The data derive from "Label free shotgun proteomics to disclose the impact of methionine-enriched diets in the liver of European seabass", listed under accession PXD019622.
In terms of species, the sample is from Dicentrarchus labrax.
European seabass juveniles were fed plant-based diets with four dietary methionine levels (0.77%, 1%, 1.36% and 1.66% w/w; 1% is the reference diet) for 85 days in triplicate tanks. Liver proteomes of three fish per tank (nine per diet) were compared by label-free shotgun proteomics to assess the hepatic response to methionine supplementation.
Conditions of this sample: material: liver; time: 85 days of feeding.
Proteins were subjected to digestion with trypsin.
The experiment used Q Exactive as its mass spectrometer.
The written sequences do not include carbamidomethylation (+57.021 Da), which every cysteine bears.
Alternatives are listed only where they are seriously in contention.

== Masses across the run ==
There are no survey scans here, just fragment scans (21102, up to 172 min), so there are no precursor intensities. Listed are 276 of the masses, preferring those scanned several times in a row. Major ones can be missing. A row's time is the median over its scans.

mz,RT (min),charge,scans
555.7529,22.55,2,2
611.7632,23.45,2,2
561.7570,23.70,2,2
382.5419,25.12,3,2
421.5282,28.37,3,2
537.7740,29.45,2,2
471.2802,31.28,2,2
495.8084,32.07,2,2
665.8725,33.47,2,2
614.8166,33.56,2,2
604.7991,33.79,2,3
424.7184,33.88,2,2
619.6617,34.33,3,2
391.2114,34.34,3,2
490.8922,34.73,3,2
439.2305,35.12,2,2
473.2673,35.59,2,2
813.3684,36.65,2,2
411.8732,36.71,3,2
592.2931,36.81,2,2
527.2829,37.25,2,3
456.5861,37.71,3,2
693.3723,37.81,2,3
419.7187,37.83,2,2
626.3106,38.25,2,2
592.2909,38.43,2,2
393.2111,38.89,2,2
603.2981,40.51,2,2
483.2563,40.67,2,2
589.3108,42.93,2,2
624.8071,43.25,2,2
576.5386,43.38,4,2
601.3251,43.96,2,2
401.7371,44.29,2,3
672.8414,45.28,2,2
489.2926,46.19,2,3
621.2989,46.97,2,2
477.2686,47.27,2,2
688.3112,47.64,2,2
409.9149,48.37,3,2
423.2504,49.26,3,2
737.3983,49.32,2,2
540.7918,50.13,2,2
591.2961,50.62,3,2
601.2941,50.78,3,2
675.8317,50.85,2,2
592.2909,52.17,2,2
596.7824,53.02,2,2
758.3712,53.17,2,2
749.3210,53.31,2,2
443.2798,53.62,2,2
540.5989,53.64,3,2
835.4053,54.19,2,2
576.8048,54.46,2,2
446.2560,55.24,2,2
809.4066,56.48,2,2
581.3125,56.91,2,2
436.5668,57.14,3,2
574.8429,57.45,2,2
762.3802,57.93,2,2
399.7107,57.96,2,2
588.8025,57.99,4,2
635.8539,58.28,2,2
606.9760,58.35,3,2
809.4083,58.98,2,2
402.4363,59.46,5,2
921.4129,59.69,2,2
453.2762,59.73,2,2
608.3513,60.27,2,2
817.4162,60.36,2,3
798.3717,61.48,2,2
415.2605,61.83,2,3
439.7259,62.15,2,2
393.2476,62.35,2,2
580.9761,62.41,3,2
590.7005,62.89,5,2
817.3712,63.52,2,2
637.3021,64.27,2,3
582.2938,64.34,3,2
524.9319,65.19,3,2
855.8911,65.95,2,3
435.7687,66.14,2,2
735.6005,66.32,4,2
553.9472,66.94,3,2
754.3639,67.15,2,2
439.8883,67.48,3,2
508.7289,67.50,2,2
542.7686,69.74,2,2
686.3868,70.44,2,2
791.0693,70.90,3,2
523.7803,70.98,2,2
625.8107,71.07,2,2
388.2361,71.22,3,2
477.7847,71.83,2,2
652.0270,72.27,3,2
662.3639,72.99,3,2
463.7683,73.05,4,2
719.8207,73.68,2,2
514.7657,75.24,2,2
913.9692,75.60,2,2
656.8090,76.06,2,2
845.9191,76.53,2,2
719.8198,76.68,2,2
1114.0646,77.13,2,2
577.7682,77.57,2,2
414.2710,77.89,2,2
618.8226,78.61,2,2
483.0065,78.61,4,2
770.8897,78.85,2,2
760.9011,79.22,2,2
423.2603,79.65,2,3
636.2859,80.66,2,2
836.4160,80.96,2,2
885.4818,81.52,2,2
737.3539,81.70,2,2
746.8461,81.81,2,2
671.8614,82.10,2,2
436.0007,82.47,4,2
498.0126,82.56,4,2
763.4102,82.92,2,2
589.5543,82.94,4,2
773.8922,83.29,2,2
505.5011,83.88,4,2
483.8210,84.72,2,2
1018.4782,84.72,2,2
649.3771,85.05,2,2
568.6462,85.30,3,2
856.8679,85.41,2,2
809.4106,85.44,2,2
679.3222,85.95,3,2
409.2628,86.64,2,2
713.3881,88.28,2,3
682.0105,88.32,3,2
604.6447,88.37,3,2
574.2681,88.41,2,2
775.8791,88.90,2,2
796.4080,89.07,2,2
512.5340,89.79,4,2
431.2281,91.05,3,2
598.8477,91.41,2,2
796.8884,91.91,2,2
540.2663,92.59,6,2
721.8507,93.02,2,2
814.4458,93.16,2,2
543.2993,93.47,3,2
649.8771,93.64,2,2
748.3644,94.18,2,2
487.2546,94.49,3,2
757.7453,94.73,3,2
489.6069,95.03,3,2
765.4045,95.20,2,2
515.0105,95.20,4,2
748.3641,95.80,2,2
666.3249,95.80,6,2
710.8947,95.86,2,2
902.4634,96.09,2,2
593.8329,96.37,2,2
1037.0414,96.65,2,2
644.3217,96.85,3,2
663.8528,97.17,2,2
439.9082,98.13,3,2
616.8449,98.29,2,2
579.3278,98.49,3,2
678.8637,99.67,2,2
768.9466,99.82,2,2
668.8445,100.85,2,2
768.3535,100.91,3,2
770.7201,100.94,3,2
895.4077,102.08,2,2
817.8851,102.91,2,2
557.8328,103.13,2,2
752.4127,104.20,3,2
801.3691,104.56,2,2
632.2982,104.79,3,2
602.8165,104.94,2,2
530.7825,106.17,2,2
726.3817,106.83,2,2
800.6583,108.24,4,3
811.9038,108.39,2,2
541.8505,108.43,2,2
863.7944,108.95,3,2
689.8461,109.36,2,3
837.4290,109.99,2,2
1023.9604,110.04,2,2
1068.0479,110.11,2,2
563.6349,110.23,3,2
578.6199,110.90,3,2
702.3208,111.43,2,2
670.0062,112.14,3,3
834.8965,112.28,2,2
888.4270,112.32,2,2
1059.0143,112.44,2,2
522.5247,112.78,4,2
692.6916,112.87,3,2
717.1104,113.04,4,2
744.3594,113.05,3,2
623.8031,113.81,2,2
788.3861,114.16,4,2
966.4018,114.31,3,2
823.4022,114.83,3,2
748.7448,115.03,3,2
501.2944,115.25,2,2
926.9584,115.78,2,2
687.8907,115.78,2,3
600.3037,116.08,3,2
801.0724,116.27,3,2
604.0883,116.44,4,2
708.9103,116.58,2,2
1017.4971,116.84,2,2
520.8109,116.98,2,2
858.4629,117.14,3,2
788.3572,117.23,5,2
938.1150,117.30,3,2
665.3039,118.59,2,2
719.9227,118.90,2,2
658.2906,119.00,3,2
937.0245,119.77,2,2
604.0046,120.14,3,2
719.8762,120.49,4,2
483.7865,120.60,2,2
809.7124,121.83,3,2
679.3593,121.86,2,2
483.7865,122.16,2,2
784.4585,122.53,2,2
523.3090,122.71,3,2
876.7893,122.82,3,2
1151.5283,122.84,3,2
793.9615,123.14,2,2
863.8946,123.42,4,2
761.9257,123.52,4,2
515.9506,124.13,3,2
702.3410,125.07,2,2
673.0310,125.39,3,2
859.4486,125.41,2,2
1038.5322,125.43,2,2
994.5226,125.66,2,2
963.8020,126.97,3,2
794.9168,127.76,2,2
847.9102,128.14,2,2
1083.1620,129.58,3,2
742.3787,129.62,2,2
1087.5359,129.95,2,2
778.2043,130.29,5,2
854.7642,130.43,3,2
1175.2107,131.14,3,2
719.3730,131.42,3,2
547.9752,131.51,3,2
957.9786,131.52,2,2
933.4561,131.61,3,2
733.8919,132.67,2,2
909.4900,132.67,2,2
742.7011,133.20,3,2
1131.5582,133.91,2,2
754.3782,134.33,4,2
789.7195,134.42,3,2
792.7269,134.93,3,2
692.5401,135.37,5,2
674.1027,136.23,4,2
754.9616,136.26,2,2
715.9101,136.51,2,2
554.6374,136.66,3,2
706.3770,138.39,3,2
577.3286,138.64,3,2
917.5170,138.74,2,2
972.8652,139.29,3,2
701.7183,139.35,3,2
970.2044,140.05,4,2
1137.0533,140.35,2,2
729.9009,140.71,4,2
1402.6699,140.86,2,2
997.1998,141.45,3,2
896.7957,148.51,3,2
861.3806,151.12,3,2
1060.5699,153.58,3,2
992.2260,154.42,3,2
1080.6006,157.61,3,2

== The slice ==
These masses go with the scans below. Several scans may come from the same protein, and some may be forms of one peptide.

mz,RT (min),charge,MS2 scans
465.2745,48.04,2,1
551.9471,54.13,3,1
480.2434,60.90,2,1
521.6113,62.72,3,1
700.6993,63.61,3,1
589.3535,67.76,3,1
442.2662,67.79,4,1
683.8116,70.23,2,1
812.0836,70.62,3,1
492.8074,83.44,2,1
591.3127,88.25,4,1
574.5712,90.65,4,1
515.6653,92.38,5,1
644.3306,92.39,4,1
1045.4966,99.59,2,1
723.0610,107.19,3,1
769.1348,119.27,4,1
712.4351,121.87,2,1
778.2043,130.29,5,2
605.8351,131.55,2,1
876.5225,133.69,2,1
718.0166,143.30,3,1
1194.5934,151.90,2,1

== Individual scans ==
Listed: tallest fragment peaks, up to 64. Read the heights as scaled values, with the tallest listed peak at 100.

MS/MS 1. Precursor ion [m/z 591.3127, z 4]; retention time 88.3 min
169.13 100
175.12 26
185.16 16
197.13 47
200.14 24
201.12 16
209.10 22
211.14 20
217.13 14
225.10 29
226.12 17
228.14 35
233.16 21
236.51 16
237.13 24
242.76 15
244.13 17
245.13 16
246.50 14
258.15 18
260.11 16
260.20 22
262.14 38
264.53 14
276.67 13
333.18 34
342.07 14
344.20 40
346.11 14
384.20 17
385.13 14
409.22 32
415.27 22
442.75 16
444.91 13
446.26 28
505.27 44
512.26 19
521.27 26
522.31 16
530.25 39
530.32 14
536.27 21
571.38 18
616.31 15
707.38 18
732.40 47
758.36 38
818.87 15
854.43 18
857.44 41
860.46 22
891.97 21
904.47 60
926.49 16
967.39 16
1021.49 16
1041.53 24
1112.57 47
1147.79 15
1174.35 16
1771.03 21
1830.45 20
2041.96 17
Sequence: PVFVHAGPFANIAHGNSSILADK (probable)
Identified fragments:
mz,ion
169.13,a2+
197.13,b2+
226.12,AGP internal
244.13,y2-H2O+
262.14,y2+
333.18,y3+
344.20,b3+
384.20,FVH internal
446.26,y4+
512.26,y10-H2O++
521.27,y10++
891.97,y18++
904.47,y9+
1041.53,y10+
1112.57,y11+

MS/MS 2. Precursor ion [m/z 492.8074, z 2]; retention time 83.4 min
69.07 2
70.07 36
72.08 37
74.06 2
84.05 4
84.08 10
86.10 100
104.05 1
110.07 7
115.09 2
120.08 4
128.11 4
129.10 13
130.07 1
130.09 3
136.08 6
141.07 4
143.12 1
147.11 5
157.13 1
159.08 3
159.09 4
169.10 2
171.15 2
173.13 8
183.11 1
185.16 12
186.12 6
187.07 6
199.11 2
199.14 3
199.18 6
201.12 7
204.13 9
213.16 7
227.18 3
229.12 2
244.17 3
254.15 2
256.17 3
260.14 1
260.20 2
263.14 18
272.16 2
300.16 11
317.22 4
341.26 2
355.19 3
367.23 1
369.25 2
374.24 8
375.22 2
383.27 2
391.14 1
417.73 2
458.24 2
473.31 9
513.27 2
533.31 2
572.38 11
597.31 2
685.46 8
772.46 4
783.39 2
Sequence: ADILVVGIGK (secure)
Identified fragments:
mz,ion
72.08,immonium V
84.08,immonium K-NH3
86.10,immonium L/I
129.10,y1-H2O+
130.09,y1-NH3+
147.11,y1+
159.08,a2+
171.15,VV-CO internal
185.16,LV-CO internal
186.12,y2-H2O+
187.07,b2+
199.14,VV internal
199.18,IL-CO internal
201.12,DI-CO internal
204.13,y2+
213.16,LV internal
227.18,IL internal
229.12,DI internal
256.17,VVG internal
272.16,a3+
300.16,b3+
317.22,y3+
369.25,LVVG internal
374.24,y4+
473.31,y5+
572.38,y6+
685.46,y7+

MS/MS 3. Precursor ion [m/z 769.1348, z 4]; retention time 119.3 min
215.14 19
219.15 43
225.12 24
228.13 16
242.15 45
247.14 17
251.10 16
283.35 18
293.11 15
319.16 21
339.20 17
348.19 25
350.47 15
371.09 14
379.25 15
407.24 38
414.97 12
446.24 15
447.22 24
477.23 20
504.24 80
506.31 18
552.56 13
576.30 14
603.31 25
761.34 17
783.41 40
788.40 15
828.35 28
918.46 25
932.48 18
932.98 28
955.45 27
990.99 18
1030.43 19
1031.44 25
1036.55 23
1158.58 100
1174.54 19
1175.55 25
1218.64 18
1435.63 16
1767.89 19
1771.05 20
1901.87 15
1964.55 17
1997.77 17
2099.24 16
Sequence: VFTLDNLDYEAEVGVIHPGGTTAAVGGADGK (probable)
Identified fragments:
mz,ion
219.15,a2+
228.13,AVG internal
242.15,AAV internal
247.14,b2+
319.16,y3+
348.19,b3+
407.24,GVIH internal
447.22,y5+
477.23,FTLD internal
504.24,y6+
576.30,b5+
603.31,y7+
918.46,b8+
932.48,y21++
932.98,y21++ iso1
1158.58,y14+

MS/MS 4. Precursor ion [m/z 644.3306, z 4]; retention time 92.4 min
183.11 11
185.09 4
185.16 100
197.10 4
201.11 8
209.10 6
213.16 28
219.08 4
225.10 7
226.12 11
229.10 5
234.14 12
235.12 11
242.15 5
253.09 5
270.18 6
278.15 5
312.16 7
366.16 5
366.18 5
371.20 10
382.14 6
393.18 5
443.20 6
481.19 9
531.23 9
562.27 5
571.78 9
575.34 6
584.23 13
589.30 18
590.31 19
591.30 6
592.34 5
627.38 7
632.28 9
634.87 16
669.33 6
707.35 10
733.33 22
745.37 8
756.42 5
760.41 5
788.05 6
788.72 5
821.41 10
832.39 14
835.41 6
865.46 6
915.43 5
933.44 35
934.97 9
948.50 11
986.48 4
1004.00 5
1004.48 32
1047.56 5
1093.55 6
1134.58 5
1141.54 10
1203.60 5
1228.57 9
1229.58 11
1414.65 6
Sequence: IVGAPMHDLLLWSHATVTTCHSK (secure)
Identified fragments:
mz,ion
185.16,a2+
197.10,SH-CO internal
201.11,PM-CO internal
209.10,HA internal
213.16,b2+
225.10,SH internal
226.12,GAP internal
229.10,PM internal
234.14,y2+
253.09,HD internal
270.18,b3+
366.16,PMH internal
366.18,HDL internal
371.20,y3+
481.19,PMHD internal
531.23,y4+
562.27,y10-H2O++
632.28,y5+
669.33,y17+++
707.35,PMHDLL internal
733.33,y6+
745.37,y19+++
788.05,y21+++
832.39,y7+
915.43,y8-H2O+
933.44,y8+
934.97,y16++
986.48,y9-H2O+
1004.48,y9+
1047.56,b10+
1093.55,b20-H2O++
1141.54,y10+
1228.57,y11+
1229.58,y11+ iso1
1414.65,y12+

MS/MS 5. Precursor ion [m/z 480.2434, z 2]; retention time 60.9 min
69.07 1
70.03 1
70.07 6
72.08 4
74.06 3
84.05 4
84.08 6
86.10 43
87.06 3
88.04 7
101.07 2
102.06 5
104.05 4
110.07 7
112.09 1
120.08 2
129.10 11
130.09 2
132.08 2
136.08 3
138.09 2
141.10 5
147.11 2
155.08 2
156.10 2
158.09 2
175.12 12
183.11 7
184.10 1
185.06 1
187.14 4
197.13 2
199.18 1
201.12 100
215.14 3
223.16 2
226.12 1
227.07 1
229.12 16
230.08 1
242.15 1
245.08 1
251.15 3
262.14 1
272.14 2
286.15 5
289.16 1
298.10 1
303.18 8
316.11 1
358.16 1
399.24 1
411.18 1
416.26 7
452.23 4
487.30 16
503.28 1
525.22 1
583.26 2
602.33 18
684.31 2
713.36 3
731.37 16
Sequence: DLEDALQR (secure)
Identified fragments:
mz,ion
84.05,immonium E-H2O
86.10,immonium L/I
88.04,a1+
101.07,immonium Q
102.06,immonium E
112.09,immonium R-NH3
158.09,y1-NH3+
175.12,y1+
201.12,a2+
227.07,ED-H2O internal
229.12,b2+
242.15,LQ internal
245.08,ED internal
286.15,y2-NH3+
298.10,EDA-H2O internal
303.18,y2+
316.11,EDA internal
358.16,b3+
399.24,y3-NH3+
416.26,y3+
487.30,y4+
602.33,y5+
713.36,y6-H2O+
731.37,y6+

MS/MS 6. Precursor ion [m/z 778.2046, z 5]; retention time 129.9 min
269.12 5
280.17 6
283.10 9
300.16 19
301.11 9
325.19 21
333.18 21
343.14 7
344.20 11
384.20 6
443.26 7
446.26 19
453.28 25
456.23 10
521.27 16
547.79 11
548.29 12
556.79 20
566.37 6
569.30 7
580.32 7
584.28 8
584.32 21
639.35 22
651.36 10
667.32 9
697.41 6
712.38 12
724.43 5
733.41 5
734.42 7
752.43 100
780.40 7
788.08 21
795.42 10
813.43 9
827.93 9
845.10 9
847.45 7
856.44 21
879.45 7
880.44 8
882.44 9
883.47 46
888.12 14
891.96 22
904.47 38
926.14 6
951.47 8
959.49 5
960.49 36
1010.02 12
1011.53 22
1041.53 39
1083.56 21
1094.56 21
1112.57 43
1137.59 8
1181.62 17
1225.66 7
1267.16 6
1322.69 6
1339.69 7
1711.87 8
Relative to scan 1, the neutral mass is about 1524.76 Da heavier. Shared peaks include that scan's y3+, y4+, y9+, y10+, y10++ and y18++.
Sequence: DAIKPNLMQTLEGNPVFVHAGPFANIAHGNSSILADK (secure)
Identified fragments:
mz,ion
269.12,GNP internal
283.10,EGN-H2O internal
300.16,b3+
301.11,EGN internal
325.19,PNL internal
333.18,y3+
344.20,PVF internal
384.20,FVH internal
443.26,PVFV internal
446.26,y4+
453.28,IKPN internal
456.23,PNLM internal
521.27,y10++
547.79,b10-H2O++
548.29,b10-H2O++ iso1
556.79,b10++
580.32,PVFVH internal
584.28,PNLMQ internal
639.35,b6+
651.36,PVFVHA internal
724.43,a7+
733.41,y7+
734.42,b7-H2O+
752.43,b7+
788.08,y23+++
827.93,y16++
845.10,y25+++
847.45,y8+
856.44,y17++
883.47,b8+
888.12,b25+++
891.96,y18++
904.47,y9+
959.49,y28+++
960.49,y19++
1010.02,y20++
1011.53,b9+
1041.53,y10+
1083.56,y21++
1094.56,b10-H2O+
1112.57,b10+
1181.62,y23++
1225.66,b11+
1267.16,y25++
1339.69,y13+
1711.87,y17+

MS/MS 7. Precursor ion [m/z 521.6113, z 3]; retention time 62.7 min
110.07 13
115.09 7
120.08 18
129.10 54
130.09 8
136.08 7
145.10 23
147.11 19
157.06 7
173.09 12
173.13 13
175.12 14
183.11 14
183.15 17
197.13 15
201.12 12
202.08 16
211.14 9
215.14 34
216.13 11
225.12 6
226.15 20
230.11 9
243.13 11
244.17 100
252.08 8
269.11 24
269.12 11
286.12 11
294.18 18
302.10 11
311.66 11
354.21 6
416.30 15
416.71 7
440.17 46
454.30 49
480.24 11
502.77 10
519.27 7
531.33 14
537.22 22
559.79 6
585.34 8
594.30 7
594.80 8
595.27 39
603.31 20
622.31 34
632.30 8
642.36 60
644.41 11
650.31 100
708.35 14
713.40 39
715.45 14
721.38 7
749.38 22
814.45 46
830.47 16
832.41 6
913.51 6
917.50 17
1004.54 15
Sequence: MHGGGPIVTAGMPLPK (secure)
Identified fragments:
mz,ion
110.07,immonium H
129.10,y1-H2O+
130.09,y1-NH3+
145.10,TA-CO internal
147.11,y1+
173.09,TA internal
173.13,VT-CO internal
183.11,VT-H2O internal
183.15,PI-CO internal
201.12,VT internal
211.14,PI internal
226.15,y2-H2O+
230.11,TAG internal
244.17,y2+
269.11,b2+
269.12,b6++
286.12,GMP internal
416.71,b9-H2O++
440.17,b5+
454.30,y4+
537.22,b6+
585.34,y5+
622.31,a7+
632.30,b7-H2O+
642.36,y6+
650.31,b7+
713.40,y7+
721.38,a8+
749.38,b8+
814.45,y8+
832.41,b9-H2O+
913.51,y9+

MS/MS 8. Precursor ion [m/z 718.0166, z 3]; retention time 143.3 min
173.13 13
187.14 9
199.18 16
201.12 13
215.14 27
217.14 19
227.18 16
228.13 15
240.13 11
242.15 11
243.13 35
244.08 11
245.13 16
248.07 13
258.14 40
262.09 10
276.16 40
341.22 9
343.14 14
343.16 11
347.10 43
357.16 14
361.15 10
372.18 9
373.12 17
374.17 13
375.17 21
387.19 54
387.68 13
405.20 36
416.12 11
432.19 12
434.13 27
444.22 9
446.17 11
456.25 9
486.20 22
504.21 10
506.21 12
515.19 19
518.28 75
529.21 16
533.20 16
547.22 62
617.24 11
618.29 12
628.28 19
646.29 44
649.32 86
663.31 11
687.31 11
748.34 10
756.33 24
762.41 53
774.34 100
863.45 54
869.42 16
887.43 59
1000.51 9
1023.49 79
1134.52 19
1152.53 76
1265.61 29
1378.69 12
Sequence: LSCADVQLLECTLMLEEK (secure)
Identified fragments:
mz,ion
173.13,a2+
187.14,TL-CO internal
199.18,LL-CO internal
201.12,b2+
215.14,TL internal
217.14,LM-CO internal
227.18,LL internal
228.13,VQ internal
242.15,QL internal
243.13,LE internal
244.08,CT-H2O internal
245.13,LM internal
248.07,SC internal
258.14,y2-H2O+
262.09,CT internal
276.16,y2+
341.22,VQL internal
343.14,b3-H2O+
343.16,DVQ internal
347.10,CAD internal
357.16,CTL-H2O internal
361.15,b3+
372.18,LEE internal
374.17,MLE internal
375.17,CTL internal
387.19,y3-H2O+
405.20,y3+
432.19,b4+
434.13,SCAD internal
446.17,CADV internal
456.25,DVQL internal
504.21,LECT internal
506.21,CTLM internal
518.28,y4+
529.21,b5-H2O+
547.22,b5+
618.29,a6+
628.28,b6-H2O+
646.29,b6+
649.32,y5+
756.33,b7-H2O+
762.41,y6+
774.34,b7+
863.45,y7+
869.42,b8-H2O+
887.43,b8+
1000.51,b9+
1023.49,y8+
1134.52,y9-H2O+
1152.53,y9+
1265.61,y10+
1378.69,y11+

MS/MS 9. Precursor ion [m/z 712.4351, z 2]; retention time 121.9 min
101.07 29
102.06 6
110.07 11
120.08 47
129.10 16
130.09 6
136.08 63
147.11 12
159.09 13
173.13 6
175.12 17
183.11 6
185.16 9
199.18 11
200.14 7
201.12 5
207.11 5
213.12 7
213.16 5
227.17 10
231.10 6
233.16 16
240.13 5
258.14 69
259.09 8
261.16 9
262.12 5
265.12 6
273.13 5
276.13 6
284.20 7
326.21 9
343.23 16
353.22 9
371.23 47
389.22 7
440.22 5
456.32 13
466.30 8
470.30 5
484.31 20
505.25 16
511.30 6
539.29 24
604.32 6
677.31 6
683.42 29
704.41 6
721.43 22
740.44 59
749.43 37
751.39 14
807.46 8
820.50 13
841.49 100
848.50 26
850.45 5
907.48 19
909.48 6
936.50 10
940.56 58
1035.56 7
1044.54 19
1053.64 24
Sequence: SGLLLVTGPLALNR (secure)
Identified fragments:
mz,ion
173.13,VT-CO internal
175.12,y1+
183.11,VT-H2O internal
185.16,LV-CO internal
199.18,LL-CO internal
201.12,VT internal
213.16,LV internal
227.17,LL internal
240.13,b3-H2O+
258.14,b3+
284.20,GLL internal
343.23,a4+
353.22,b4-H2O+
371.23,b4+
456.32,a5+
466.30,b5-H2O+
484.31,b5+
683.42,y6+
740.44,y7+
841.49,y8+
940.56,y9+
1053.64,y10+

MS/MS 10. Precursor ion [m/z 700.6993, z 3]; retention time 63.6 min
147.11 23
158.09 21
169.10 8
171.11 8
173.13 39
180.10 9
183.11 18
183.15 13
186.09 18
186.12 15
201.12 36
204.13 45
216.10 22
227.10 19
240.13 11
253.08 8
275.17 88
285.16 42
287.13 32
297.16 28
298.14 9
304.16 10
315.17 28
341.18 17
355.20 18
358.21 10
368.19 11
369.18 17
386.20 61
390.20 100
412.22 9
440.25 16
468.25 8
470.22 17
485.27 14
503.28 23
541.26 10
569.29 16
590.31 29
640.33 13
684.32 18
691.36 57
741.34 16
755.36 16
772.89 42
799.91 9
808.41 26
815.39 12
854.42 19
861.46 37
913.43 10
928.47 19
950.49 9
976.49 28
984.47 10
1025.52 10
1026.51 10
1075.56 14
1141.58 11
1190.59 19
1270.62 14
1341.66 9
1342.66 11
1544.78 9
Sequence: VTNAVAPEKDVDGLTSIN(+0.98)AGK (secure)
Identified fragments:
mz,ion
147.11,y1+
158.09,NA-CO internal
169.10,AP internal
171.11,AV internal
173.13,a2+
183.11,b2-H2O+
186.09,NA internal
186.12,y2-H2O+
201.12,b2+
204.13,y2+
216.10,TN internal
227.10,PE internal
275.17,y3+
285.16,NAV internal
287.13,TNA internal
297.16,b3-H2O+
298.14,b3-NH3+
315.17,b3+
355.20,PEK internal
358.21,a4+
368.19,b4-H2O+
369.18,b4-NH3+
386.20,b4+
390.20,y4+
468.25,b5-NH3+
470.22,PEKD internal
485.27,b5+
503.28,y5+
569.29,PEKDV internal
590.31,y6+
684.32,PEKDVD internal
691.36,y7+
772.89,y15++
808.41,y16++
861.46,y9+
950.49,y19++
976.49,y10+
1025.52,b10+
1075.56,y11+
1190.59,y12+
1544.78,y15+

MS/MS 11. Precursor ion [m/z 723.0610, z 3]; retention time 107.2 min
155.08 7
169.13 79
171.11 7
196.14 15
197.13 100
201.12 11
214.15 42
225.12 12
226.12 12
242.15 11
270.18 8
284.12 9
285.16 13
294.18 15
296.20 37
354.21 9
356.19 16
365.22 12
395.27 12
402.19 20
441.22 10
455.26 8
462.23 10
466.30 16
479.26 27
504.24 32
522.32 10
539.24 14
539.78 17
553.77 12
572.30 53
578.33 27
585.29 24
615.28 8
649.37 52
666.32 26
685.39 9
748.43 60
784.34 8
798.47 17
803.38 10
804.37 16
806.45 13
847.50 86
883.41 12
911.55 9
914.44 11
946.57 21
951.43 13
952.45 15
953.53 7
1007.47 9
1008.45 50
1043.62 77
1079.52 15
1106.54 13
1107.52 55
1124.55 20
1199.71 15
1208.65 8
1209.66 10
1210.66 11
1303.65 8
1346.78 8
Sequence: QIENAQHFGVPVVVAVNAFK (secure)
Identified fragments:
mz,ion
169.13,VP-CO internal
171.11,VA internal
197.13,VP internal
214.15,a2+
225.12,b2-NH3+
242.15,b2+
270.18,VVA internal
285.16,AVN internal
294.18,y2+
296.20,VPV internal
356.19,AVNA internal
365.22,y3+
395.27,VPVV internal
402.19,b7-H2O++
441.22,HFGV internal
462.23,y4-NH3+
466.30,PVVVA internal
479.26,y4+
504.24,b9-H2O++
522.32,y10++
539.24,b5-NH3+
553.77,b10-H2O++
578.33,y5+
649.37,y6+
666.32,b6-H2O+
748.43,y7+
803.38,b7-H2O+
804.37,b7-NH3+
806.45,y15++
847.50,y8+
946.57,y9+
951.43,b8-NH3+
1007.47,b9-H2O+
1008.45,b9-NH3+
1043.62,y10+
1106.54,b10-H2O+
1107.52,b10-NH3+
1124.55,b10+
1199.71,y12+
1303.65,b12-NH3+
1346.78,y13+
Probably co-isolated: LQHGTIVGFPGAKPYEGNILEADCHILIPAAGEK (5+), giving y6+ 572.30, y7+ 685.39, y8+ 798.47, y9+ 911.55, y11+ 1208.65

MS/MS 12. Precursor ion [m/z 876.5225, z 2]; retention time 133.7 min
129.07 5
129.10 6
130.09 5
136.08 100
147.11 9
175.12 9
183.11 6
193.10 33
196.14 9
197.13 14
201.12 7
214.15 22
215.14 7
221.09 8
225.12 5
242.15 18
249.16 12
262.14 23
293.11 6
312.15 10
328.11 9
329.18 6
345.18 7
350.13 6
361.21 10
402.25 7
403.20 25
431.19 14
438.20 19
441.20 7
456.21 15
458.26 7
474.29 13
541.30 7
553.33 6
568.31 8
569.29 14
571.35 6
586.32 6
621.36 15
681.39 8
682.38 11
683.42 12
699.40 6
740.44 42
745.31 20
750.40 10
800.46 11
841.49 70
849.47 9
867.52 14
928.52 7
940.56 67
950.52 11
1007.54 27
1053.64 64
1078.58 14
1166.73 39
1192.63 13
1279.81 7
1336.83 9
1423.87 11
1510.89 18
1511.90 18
Compared with scan 9, this peptide measures about 328.17 Da heavier. Recurring here: that scan's y1+, y6+, y7+, y8+, y9+ and y10+. Shifted by that mass: that scan's b3+ to 586.32 (b6+ here), b4+ to 699.40 (b7+ here).
Sequence: QLSSGLLLVTGPLALNR (secure)
Identified fragments:
mz,ion
175.12,y1+
183.11,LS-H2O internal
201.12,LS internal
214.15,a2+
225.12,b2-NH3+
242.15,b2+
312.15,b3-NH3+
329.18,b3+
345.18,LSSG internal
402.25,y3+
456.21,b5-NH3+
568.31,b6-H2O+
569.29,b6-NH3+
586.32,b6+
681.39,b7-H2O+
682.38,b7-NH3+
683.42,y6+
699.40,b7+
740.44,y7+
841.49,y8+
867.52,prec-H2O++
940.56,y9+
1053.64,y10+
1166.73,y11+
1279.81,y12+
1336.83,y13+
1423.87,y14+
1510.89,y15+
1511.90,y15+ iso1

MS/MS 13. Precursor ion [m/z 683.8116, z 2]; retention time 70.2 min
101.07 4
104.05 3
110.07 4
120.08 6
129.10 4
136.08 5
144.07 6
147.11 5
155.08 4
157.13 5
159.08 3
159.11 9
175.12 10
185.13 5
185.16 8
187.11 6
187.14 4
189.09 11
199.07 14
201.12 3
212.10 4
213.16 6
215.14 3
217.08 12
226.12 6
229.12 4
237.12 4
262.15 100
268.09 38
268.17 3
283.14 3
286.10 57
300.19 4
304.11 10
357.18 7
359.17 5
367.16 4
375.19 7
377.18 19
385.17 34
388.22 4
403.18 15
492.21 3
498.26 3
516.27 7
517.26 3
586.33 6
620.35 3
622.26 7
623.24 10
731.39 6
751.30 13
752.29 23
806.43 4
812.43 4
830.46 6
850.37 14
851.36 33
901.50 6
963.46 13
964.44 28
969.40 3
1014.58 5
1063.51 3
Sequence: DTSVIVEMDN(+0.98)SR (secure)
Identified fragments:
mz,ion
104.05,immonium M
159.11,SV-CO internal
175.12,y1+
185.16,VI-CO internal
187.11,SV internal
189.09,a2+
199.07,b2-H2O+
201.12,VE-CO internal
213.16,VI internal
217.08,b2+
229.12,VE internal
262.15,y2+
286.10,b3-H2O+
300.19,SVI internal
304.11,b3+
359.17,y3-H2O+
375.19,a4+
377.18,y3+
385.17,b4-H2O+
403.18,b4+
492.21,y4+
498.26,b5-H2O+
516.27,b5+
623.24,y5+
752.29,y6+
851.36,y7+
964.44,y8+
1063.51,y9+

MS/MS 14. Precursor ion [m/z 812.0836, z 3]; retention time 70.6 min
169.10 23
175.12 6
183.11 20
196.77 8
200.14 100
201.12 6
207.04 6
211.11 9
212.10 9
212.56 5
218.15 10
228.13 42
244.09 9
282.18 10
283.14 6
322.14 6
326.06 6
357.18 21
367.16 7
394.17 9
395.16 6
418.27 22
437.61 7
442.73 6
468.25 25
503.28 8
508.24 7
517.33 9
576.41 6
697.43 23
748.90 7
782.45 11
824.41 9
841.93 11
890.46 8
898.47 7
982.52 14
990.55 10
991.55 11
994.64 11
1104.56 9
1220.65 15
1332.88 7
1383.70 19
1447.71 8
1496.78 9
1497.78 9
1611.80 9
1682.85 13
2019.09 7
Sequence: NIENPAIADIYTEHAHQVTVAK (secure)
Identified fragments:
mz,ion
169.10,PA internal
200.14,a2+
201.12,y2-NH3+
211.11,b2-NH3+
212.10,NP internal
218.15,y2+
228.13,b2+
244.09,EN internal
282.18,PAI internal
283.14,NPA internal
357.18,b3+
418.27,y4+
468.25,PAIAD internal
517.33,y5+
748.90,y13++
782.45,y7+
841.93,y15++
898.47,y16++
982.52,y18++
990.55,y9+
991.55,y9+ iso1
1220.65,y11+
1383.70,y12+
1496.78,y13+
1497.78,y13+ iso1
1611.80,y14+
1682.85,y15+

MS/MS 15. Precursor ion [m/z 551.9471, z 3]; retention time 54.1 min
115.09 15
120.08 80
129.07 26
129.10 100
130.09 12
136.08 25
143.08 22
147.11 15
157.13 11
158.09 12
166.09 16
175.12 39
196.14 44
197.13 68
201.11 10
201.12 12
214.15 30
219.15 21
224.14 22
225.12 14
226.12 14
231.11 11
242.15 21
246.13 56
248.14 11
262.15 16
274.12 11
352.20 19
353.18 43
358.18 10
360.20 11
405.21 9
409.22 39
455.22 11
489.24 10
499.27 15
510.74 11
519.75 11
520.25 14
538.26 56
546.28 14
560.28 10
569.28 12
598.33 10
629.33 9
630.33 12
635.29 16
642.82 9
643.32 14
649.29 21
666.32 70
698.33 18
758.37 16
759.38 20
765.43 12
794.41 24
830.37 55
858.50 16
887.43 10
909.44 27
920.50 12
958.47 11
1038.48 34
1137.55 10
Sequence: QIQFVEDKQEFSR (secure)
Identified fragments:
mz,ion
120.08,immonium F
158.09,y1-NH3+
175.12,y1+
214.15,a2+
224.14,b2-H2O+
225.12,b2-NH3+
242.15,b2+
262.15,y2+
352.20,b3-H2O+
353.18,b3-NH3+
409.22,y3+
455.22,y7++
499.27,b4-H2O+
510.74,y8-H2O++
519.75,y8++
520.25,y4-H2O+
538.26,y4+
560.28,y9-H2O++
569.28,y9++
598.33,b5-H2O+
642.82,y10++
643.32,y10++ iso1
649.29,y5-NH3+
666.32,y5+
698.33,y11-NH3++
794.41,y6+
909.44,y7+
1038.48,y8+
1137.55,y9+

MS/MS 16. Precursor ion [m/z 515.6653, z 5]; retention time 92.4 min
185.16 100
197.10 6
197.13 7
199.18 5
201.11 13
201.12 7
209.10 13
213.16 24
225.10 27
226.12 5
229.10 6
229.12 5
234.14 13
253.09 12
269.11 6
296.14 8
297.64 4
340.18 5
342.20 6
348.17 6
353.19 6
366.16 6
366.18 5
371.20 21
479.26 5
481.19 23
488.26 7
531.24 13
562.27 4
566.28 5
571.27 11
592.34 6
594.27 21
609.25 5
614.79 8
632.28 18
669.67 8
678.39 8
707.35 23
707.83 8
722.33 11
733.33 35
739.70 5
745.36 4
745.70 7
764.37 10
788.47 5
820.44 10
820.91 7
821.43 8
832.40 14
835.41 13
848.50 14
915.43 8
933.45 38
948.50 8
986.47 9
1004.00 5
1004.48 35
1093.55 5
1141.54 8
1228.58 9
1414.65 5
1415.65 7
The same neutral mass as scan 4, at another charge and at about the same time. Shared peaks include that scan's y6+, y7+, y8+, y9+, y10+, y11+, y12+ and y19+++.
Sequence: IVGAPMHDLLLWSHATVTTCHSK (secure)
Identified fragments:
mz,ion
185.16,a2+
197.10,SH-CO internal
201.11,PM-CO internal
201.12,TV internal
209.10,HA internal
213.16,b2+
225.10,SH internal
226.12,GAP internal
229.10,PM internal
229.12,DL internal
234.14,y2+
253.09,HD internal
269.11,MH internal
296.14,SHA internal
342.20,DLL internal
353.19,y3-H2O+
366.16,PMH internal
366.18,HDL internal
371.20,y3+
479.26,HDLL internal
481.19,PMHD internal
531.24,y4+
562.27,y10-H2O++
571.27,y10++
594.27,PMHDL internal
614.79,y11++
632.28,y5+
707.35,PMHDLL internal
707.83,y12++
733.33,y6+
745.36,y19+++
745.70,y19+++ iso1
764.37,y13++
820.91,y14++
821.43,b15++
832.40,y7+
915.43,y8-H2O+
933.45,y8+
986.47,y9-H2O+
1004.48,y9+
1093.55,b20-H2O++
1141.54,y10+
1228.58,y11+
1414.65,y12+
1415.65,y12+ iso1

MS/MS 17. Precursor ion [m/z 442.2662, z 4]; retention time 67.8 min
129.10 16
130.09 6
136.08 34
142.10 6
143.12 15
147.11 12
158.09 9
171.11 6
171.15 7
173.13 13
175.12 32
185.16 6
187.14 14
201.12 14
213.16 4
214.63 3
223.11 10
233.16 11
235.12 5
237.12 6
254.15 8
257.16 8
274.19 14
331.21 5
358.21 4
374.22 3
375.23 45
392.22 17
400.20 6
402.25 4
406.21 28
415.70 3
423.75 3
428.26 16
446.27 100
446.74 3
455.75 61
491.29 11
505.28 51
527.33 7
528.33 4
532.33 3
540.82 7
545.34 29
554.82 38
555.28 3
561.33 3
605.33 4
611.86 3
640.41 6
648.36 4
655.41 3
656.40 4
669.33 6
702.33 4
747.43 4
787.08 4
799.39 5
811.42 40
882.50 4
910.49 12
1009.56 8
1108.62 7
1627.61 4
Sequence: YSGLRPHVVVLVATVR (secure)
Identified fragments:
mz,ion
136.08,immonium Y
143.12,GL-CO internal
158.09,y1-NH3+
171.11,GL internal
173.13,TV-CO internal
175.12,y1+
185.16,VL-CO internal
201.12,TV internal
213.16,VL internal
214.63,y4-H2O++
223.11,a2+
235.12,PH internal
257.16,y2-NH3+
274.19,y2+
358.21,y3-NH3+
375.23,y3+
406.21,b7++
428.26,y4-H2O+
446.27,y4+
446.74,b8-H2O++
455.75,b8++
505.28,b9++
527.33,y5-H2O+
532.33,PHVVV internal
545.34,y5+
554.82,b10++
640.41,y6-H2O+
811.42,b7+
882.50,a8+
910.49,b8+
1009.56,b9+
1108.62,b10+

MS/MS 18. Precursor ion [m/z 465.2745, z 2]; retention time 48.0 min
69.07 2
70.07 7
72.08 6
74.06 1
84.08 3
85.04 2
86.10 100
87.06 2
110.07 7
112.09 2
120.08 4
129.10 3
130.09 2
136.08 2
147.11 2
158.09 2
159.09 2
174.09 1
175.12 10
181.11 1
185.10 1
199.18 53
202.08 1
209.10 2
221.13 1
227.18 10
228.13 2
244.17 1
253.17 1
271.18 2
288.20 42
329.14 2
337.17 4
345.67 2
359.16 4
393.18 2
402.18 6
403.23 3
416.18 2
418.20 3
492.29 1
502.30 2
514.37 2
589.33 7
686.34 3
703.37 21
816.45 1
Sequence: LINSVDIR (secure)
Identified fragments:
mz,ion
72.08,immonium V
86.10,immonium L/I
87.06,immonium N
112.09,immonium R-NH3
158.09,y1-NH3+
174.09,NS-CO internal
175.12,y1+
199.18,a2+
202.08,NS internal
227.18,b2+
228.13,IN internal
271.18,y2-NH3+
288.20,y2+
403.23,y3+
416.18,NSVD internal
502.30,y4+
589.33,y5+
686.34,y6-NH3+
703.37,y6+
816.45,y7+

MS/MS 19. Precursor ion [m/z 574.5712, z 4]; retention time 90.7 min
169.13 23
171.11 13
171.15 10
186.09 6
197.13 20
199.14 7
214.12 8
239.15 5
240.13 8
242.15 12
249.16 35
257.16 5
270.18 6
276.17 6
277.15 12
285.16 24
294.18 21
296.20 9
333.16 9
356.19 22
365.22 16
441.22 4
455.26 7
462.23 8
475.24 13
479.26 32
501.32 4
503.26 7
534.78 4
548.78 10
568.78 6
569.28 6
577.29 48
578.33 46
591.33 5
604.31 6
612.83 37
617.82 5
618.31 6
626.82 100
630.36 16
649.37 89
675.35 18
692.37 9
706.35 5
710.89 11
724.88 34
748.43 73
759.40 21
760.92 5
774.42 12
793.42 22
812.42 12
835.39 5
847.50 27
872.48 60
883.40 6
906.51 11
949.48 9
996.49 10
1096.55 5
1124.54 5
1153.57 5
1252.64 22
Relative to scan 11, the neutral mass is about 128.09 Da heavier. The peaks in common include that scan's y2+, y3+, y4+, y5+, y6+, y7+ and y8+. Moved by the same mass: scan 11's b10+ to 1252.64 (b11+ here).
Sequence: KQIENAQHFGVPVVVAVNAFK (secure)
Identified fragments:
mz,ion
169.13,VP-CO internal
171.11,VA internal
171.15,VV-CO internal
186.09,NA internal
197.13,VP internal
199.14,VV internal
214.12,VN internal
239.15,b2-H2O+
240.13,y4++
242.15,QI internal
257.16,b2+
270.18,VVA internal
276.17,y2-H2O+
277.15,y2-NH3+
285.16,AVN internal
294.18,y2+
296.20,VPV internal
333.16,NAF internal
356.19,AVNA internal
365.22,y3+
441.22,HFGV internal
462.23,y4-NH3+
475.24,b8++
479.26,y4+
548.78,b9++
568.78,b10-NH3++
569.28,b10-NH3++ iso1
577.29,b10++
578.33,y5+
617.82,b11-H2O++
618.31,b11-NH3++
626.82,b11++
649.37,y6+
675.35,b12++
724.88,b13++
748.43,y7+
774.42,b14++
812.42,b7+
847.50,y8+
949.48,b8+
1096.55,b9+
1153.57,b10+
1252.64,b11+

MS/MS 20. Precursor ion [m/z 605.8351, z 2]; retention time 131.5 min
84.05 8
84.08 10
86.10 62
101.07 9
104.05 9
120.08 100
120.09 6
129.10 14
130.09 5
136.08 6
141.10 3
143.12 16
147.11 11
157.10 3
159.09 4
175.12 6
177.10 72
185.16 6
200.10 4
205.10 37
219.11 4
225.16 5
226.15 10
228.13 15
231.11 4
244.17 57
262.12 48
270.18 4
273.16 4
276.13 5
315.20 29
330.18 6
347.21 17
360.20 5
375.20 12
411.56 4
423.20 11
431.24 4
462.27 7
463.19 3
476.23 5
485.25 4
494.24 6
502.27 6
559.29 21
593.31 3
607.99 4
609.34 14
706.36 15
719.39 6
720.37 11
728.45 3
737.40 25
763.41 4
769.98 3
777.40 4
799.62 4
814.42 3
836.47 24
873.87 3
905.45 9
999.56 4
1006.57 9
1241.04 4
Sequence: GFGLVQFFAPK (secure)
Identified fragments:
mz,ion
84.05,immonium Q-NH3
84.08,immonium K-NH3
86.10,immonium L/I
101.07,immonium Q
120.08,immonium F
129.10,y1-H2O+
130.09,y1-NH3+
147.11,y1+
177.10,a2+
205.10,b2+
219.11,FA internal
226.15,y2-H2O+
228.13,VQ internal
244.17,y2+
262.12,b3+
270.18,GLV internal
276.13,QF internal
315.20,y3+
347.21,a4+
375.20,b4+
423.20,QFF internal
462.27,y4+
494.24,QFFA internal
609.34,y5+
720.37,y6-NH3+
737.40,y6+
836.47,y7+
1006.57,y9+
Probably co-isolated: ENTINQLVGAAFGAAGQR (3+), giving y1+ 175.12, y3+ 360.20, y4+ 431.24, y5+ 502.27, y6+ 559.29, y7+ 706.36, y8+ 777.40, y10+ 905.45

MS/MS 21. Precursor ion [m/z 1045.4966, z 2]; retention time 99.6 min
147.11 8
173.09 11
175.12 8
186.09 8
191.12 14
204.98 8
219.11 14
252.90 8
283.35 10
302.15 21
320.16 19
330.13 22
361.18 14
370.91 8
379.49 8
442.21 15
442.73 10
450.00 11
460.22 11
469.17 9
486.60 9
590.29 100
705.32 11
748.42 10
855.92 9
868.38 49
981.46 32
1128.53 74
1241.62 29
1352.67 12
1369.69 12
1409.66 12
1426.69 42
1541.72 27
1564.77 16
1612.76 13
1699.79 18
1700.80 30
Sequence: FATASADGQIFIYDGATGER (secure)
Identified fragments:
mz,ion
173.09,AT internal
175.12,y1+
186.09,GQ internal
191.12,a2+
219.11,b2+
302.15,b3-H2O+
320.16,b3+
361.18,y3+
460.22,b5-H2O+
590.29,y6+
705.32,y7+
868.38,y8+
981.46,y9+
1128.53,y10+
1241.62,y11+
1409.66,y13-NH3+
1426.69,y13+
1541.72,y14+
1612.76,y15+
1699.79,y16+
1700.80,y16+ iso1

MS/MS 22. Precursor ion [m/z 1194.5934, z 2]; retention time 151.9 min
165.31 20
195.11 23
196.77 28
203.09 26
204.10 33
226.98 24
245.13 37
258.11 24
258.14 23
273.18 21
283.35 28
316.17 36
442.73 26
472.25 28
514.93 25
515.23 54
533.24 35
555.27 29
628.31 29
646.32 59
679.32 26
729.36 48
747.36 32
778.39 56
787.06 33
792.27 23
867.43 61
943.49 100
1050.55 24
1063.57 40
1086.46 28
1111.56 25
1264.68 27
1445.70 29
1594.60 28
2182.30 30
Sequence: EQAGFITPVPGGVGPMTVAMLMAN (probable)
Identified fragments:
mz,ion
204.10,y2+
258.11,b2+
316.17,AML internal
515.23,b5-H2O+
533.24,b5+
628.31,b6-H2O+
646.32,b6+
729.36,b7-H2O+
747.36,b7+
943.49,b9+
1445.70,y15+

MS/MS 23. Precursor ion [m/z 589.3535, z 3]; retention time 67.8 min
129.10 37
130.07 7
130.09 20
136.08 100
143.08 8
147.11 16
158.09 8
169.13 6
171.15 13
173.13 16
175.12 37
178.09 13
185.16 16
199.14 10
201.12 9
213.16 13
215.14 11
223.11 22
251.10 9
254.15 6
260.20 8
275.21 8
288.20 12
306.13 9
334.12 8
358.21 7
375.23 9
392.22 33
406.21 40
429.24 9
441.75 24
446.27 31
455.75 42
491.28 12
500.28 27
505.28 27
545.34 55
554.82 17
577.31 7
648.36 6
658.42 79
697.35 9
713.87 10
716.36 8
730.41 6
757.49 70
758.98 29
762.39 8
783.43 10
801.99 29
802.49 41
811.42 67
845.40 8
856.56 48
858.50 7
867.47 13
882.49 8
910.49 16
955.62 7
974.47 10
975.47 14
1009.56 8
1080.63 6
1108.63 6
Same neutral mass as scan 17, at another charge and at about the same time. The peaks in common include that scan's b9+, b9++, b10+, b10++, y1+, y3+, y4+ and y5+.
Sequence: YSGLRPHVVVLVATVR (secure)
Identified fragments:
mz,ion
136.08,immonium Y
158.09,y1-NH3+
171.15,VV-CO internal
173.13,TV-CO internal
175.12,y1+
185.16,VL-CO internal
199.14,VV internal
201.12,TV internal
213.16,VL internal
223.11,a2+
251.10,b2+
358.21,y3-NH3+
375.23,y3+
406.21,b7++
429.24,y4-NH3+
446.27,y4+
455.75,b8++
505.28,b9++
545.34,y5+
554.82,b10++
577.31,b5+
658.42,y6+
757.49,y7+
783.43,a7+
801.99,y15++
802.49,y15++ iso1
811.42,b7+
856.56,y8+
882.49,a8+
910.49,b8+
955.62,y9+
1009.56,b9+
1080.63,a10+
1108.63,b10+

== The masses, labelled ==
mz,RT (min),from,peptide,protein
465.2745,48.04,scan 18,LINSVDIR,WDR1
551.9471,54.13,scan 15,QIQFVEDKQEFSR,S-adenosyl-L-homocysteine hydrolase NAD binding domain-containing protein (A0A8P4GA38)
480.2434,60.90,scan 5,DLEDALQR,Type II keratin E3 (E6ZFH2)
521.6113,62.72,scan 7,MHGGGPIVTAGMPLPK,"C-1-tetrahydrofolate synthase, cytoplasmic (A0A8C4EMD1)"
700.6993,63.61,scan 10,VTNAVAPEKDVDGLTSIN(+0.98)AGK,"C-1-tetrahydrofolate synthase, cytoplasmic (A0A8C4EMD1)"
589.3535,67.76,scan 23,YSGLRPHVVVLVATVR,"C-1-tetrahydrofolate synthase, cytoplasmic (A0A8C4EMD1)"
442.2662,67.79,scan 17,YSGLRPHVVVLVATVR,"C-1-tetrahydrofolate synthase, cytoplasmic (A0A8C4EMD1)"
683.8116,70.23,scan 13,DTSVIVEMDN(+0.98)SR,Type II keratin E3 (E6ZFH2)
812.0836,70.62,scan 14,NIENPAIADIYTEHAHQVTVAK,WDR1
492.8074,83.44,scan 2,ADILVVGIGK,"C-1-tetrahydrofolate synthase, cytoplasmic (A0A8C4EMD1)"
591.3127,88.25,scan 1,PVFVHAGPFANIAHGNSSILADK,"C-1-tetrahydrofolate synthase, cytoplasmic (A0A8C4EMD1)"
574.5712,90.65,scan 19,KQIENAQHFGVPVVVAVNAFK,"C-1-tetrahydrofolate synthase, cytoplasmic (A0A8C4EMD1)"
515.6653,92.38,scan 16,IVGAPMHDLLLWSHATVTTCHSK,"C-1-tetrahydrofolate synthase, cytoplasmic (A0A8C4EMD1)"
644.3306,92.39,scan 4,IVGAPMHDLLLWSHATVTTCHSK,"C-1-tetrahydrofolate synthase, cytoplasmic (A0A8C4EMD1)"
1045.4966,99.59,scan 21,FATASADGQIFIYDGATGER,WDR1
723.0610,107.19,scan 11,QIENAQHFGVPVVVAVNAFK,"C-1-tetrahydrofolate synthase, cytoplasmic (A0A8C4EMD1)"
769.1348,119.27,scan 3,VFTLDNLDYEAEVGVIHPGGTTAAVGGADGK,WDR1
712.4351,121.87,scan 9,SGLLLVTGPLALNR,Large ribosomal subunit protein eL6 (A0A8C4E4Z1)
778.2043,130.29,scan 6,DAIKPNLMQTLEGNPVFVHAGPFANIAHGNSSILADK,"C-1-tetrahydrofolate synthase, cytoplasmic (A0A8C4EMD1)"
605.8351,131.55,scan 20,GFGLVQFFAPK,VKORC1L1
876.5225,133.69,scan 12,QLSSGLLLVTGPLALNR,Large ribosomal subunit protein eL6 (A0A8C4E4Z1)
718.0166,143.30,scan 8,LSCADVQLLECTLMLEEK,gsta.1
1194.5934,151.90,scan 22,EQAGFITPVPGGVGPMTVAMLMAN,"C-1-tetrahydrofolate synthase, cytoplasmic (A0A8C4EMD1)"

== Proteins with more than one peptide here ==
- Scans 1, 2, 4, 6, 7, 10, 11, 16, 17, 19, 22 and 23: 10 peptides of C-1-tetrahydrofolate synthase, cytoplasmic (A0A8C4EMD1). These scans cover residues 140-160, 202-224, 235-244, 289-312, 643-679, 713-728, 732-747 and 766-786 of its 961 residues.
- Scans 3, 14, 18 and 21: 4 peptides of WD repeat-containing protein 1 (WDR1, E6ZG03). These scans cover residues 44-65, 148-155, 204-223 and 444-474 of its 612 residues.
- Scans 5 and 13: 2 peptides of Type II keratin E3 (E3, E6ZFH2). These scans cover residues 248-259 and 362-369 of its 480 residues.
- Scans 9 and 12: 2 peptides of Large ribosomal subunit protein eL6 (A0A8C4E4Z1). These scans cover residues 129-145 of its 250 residues.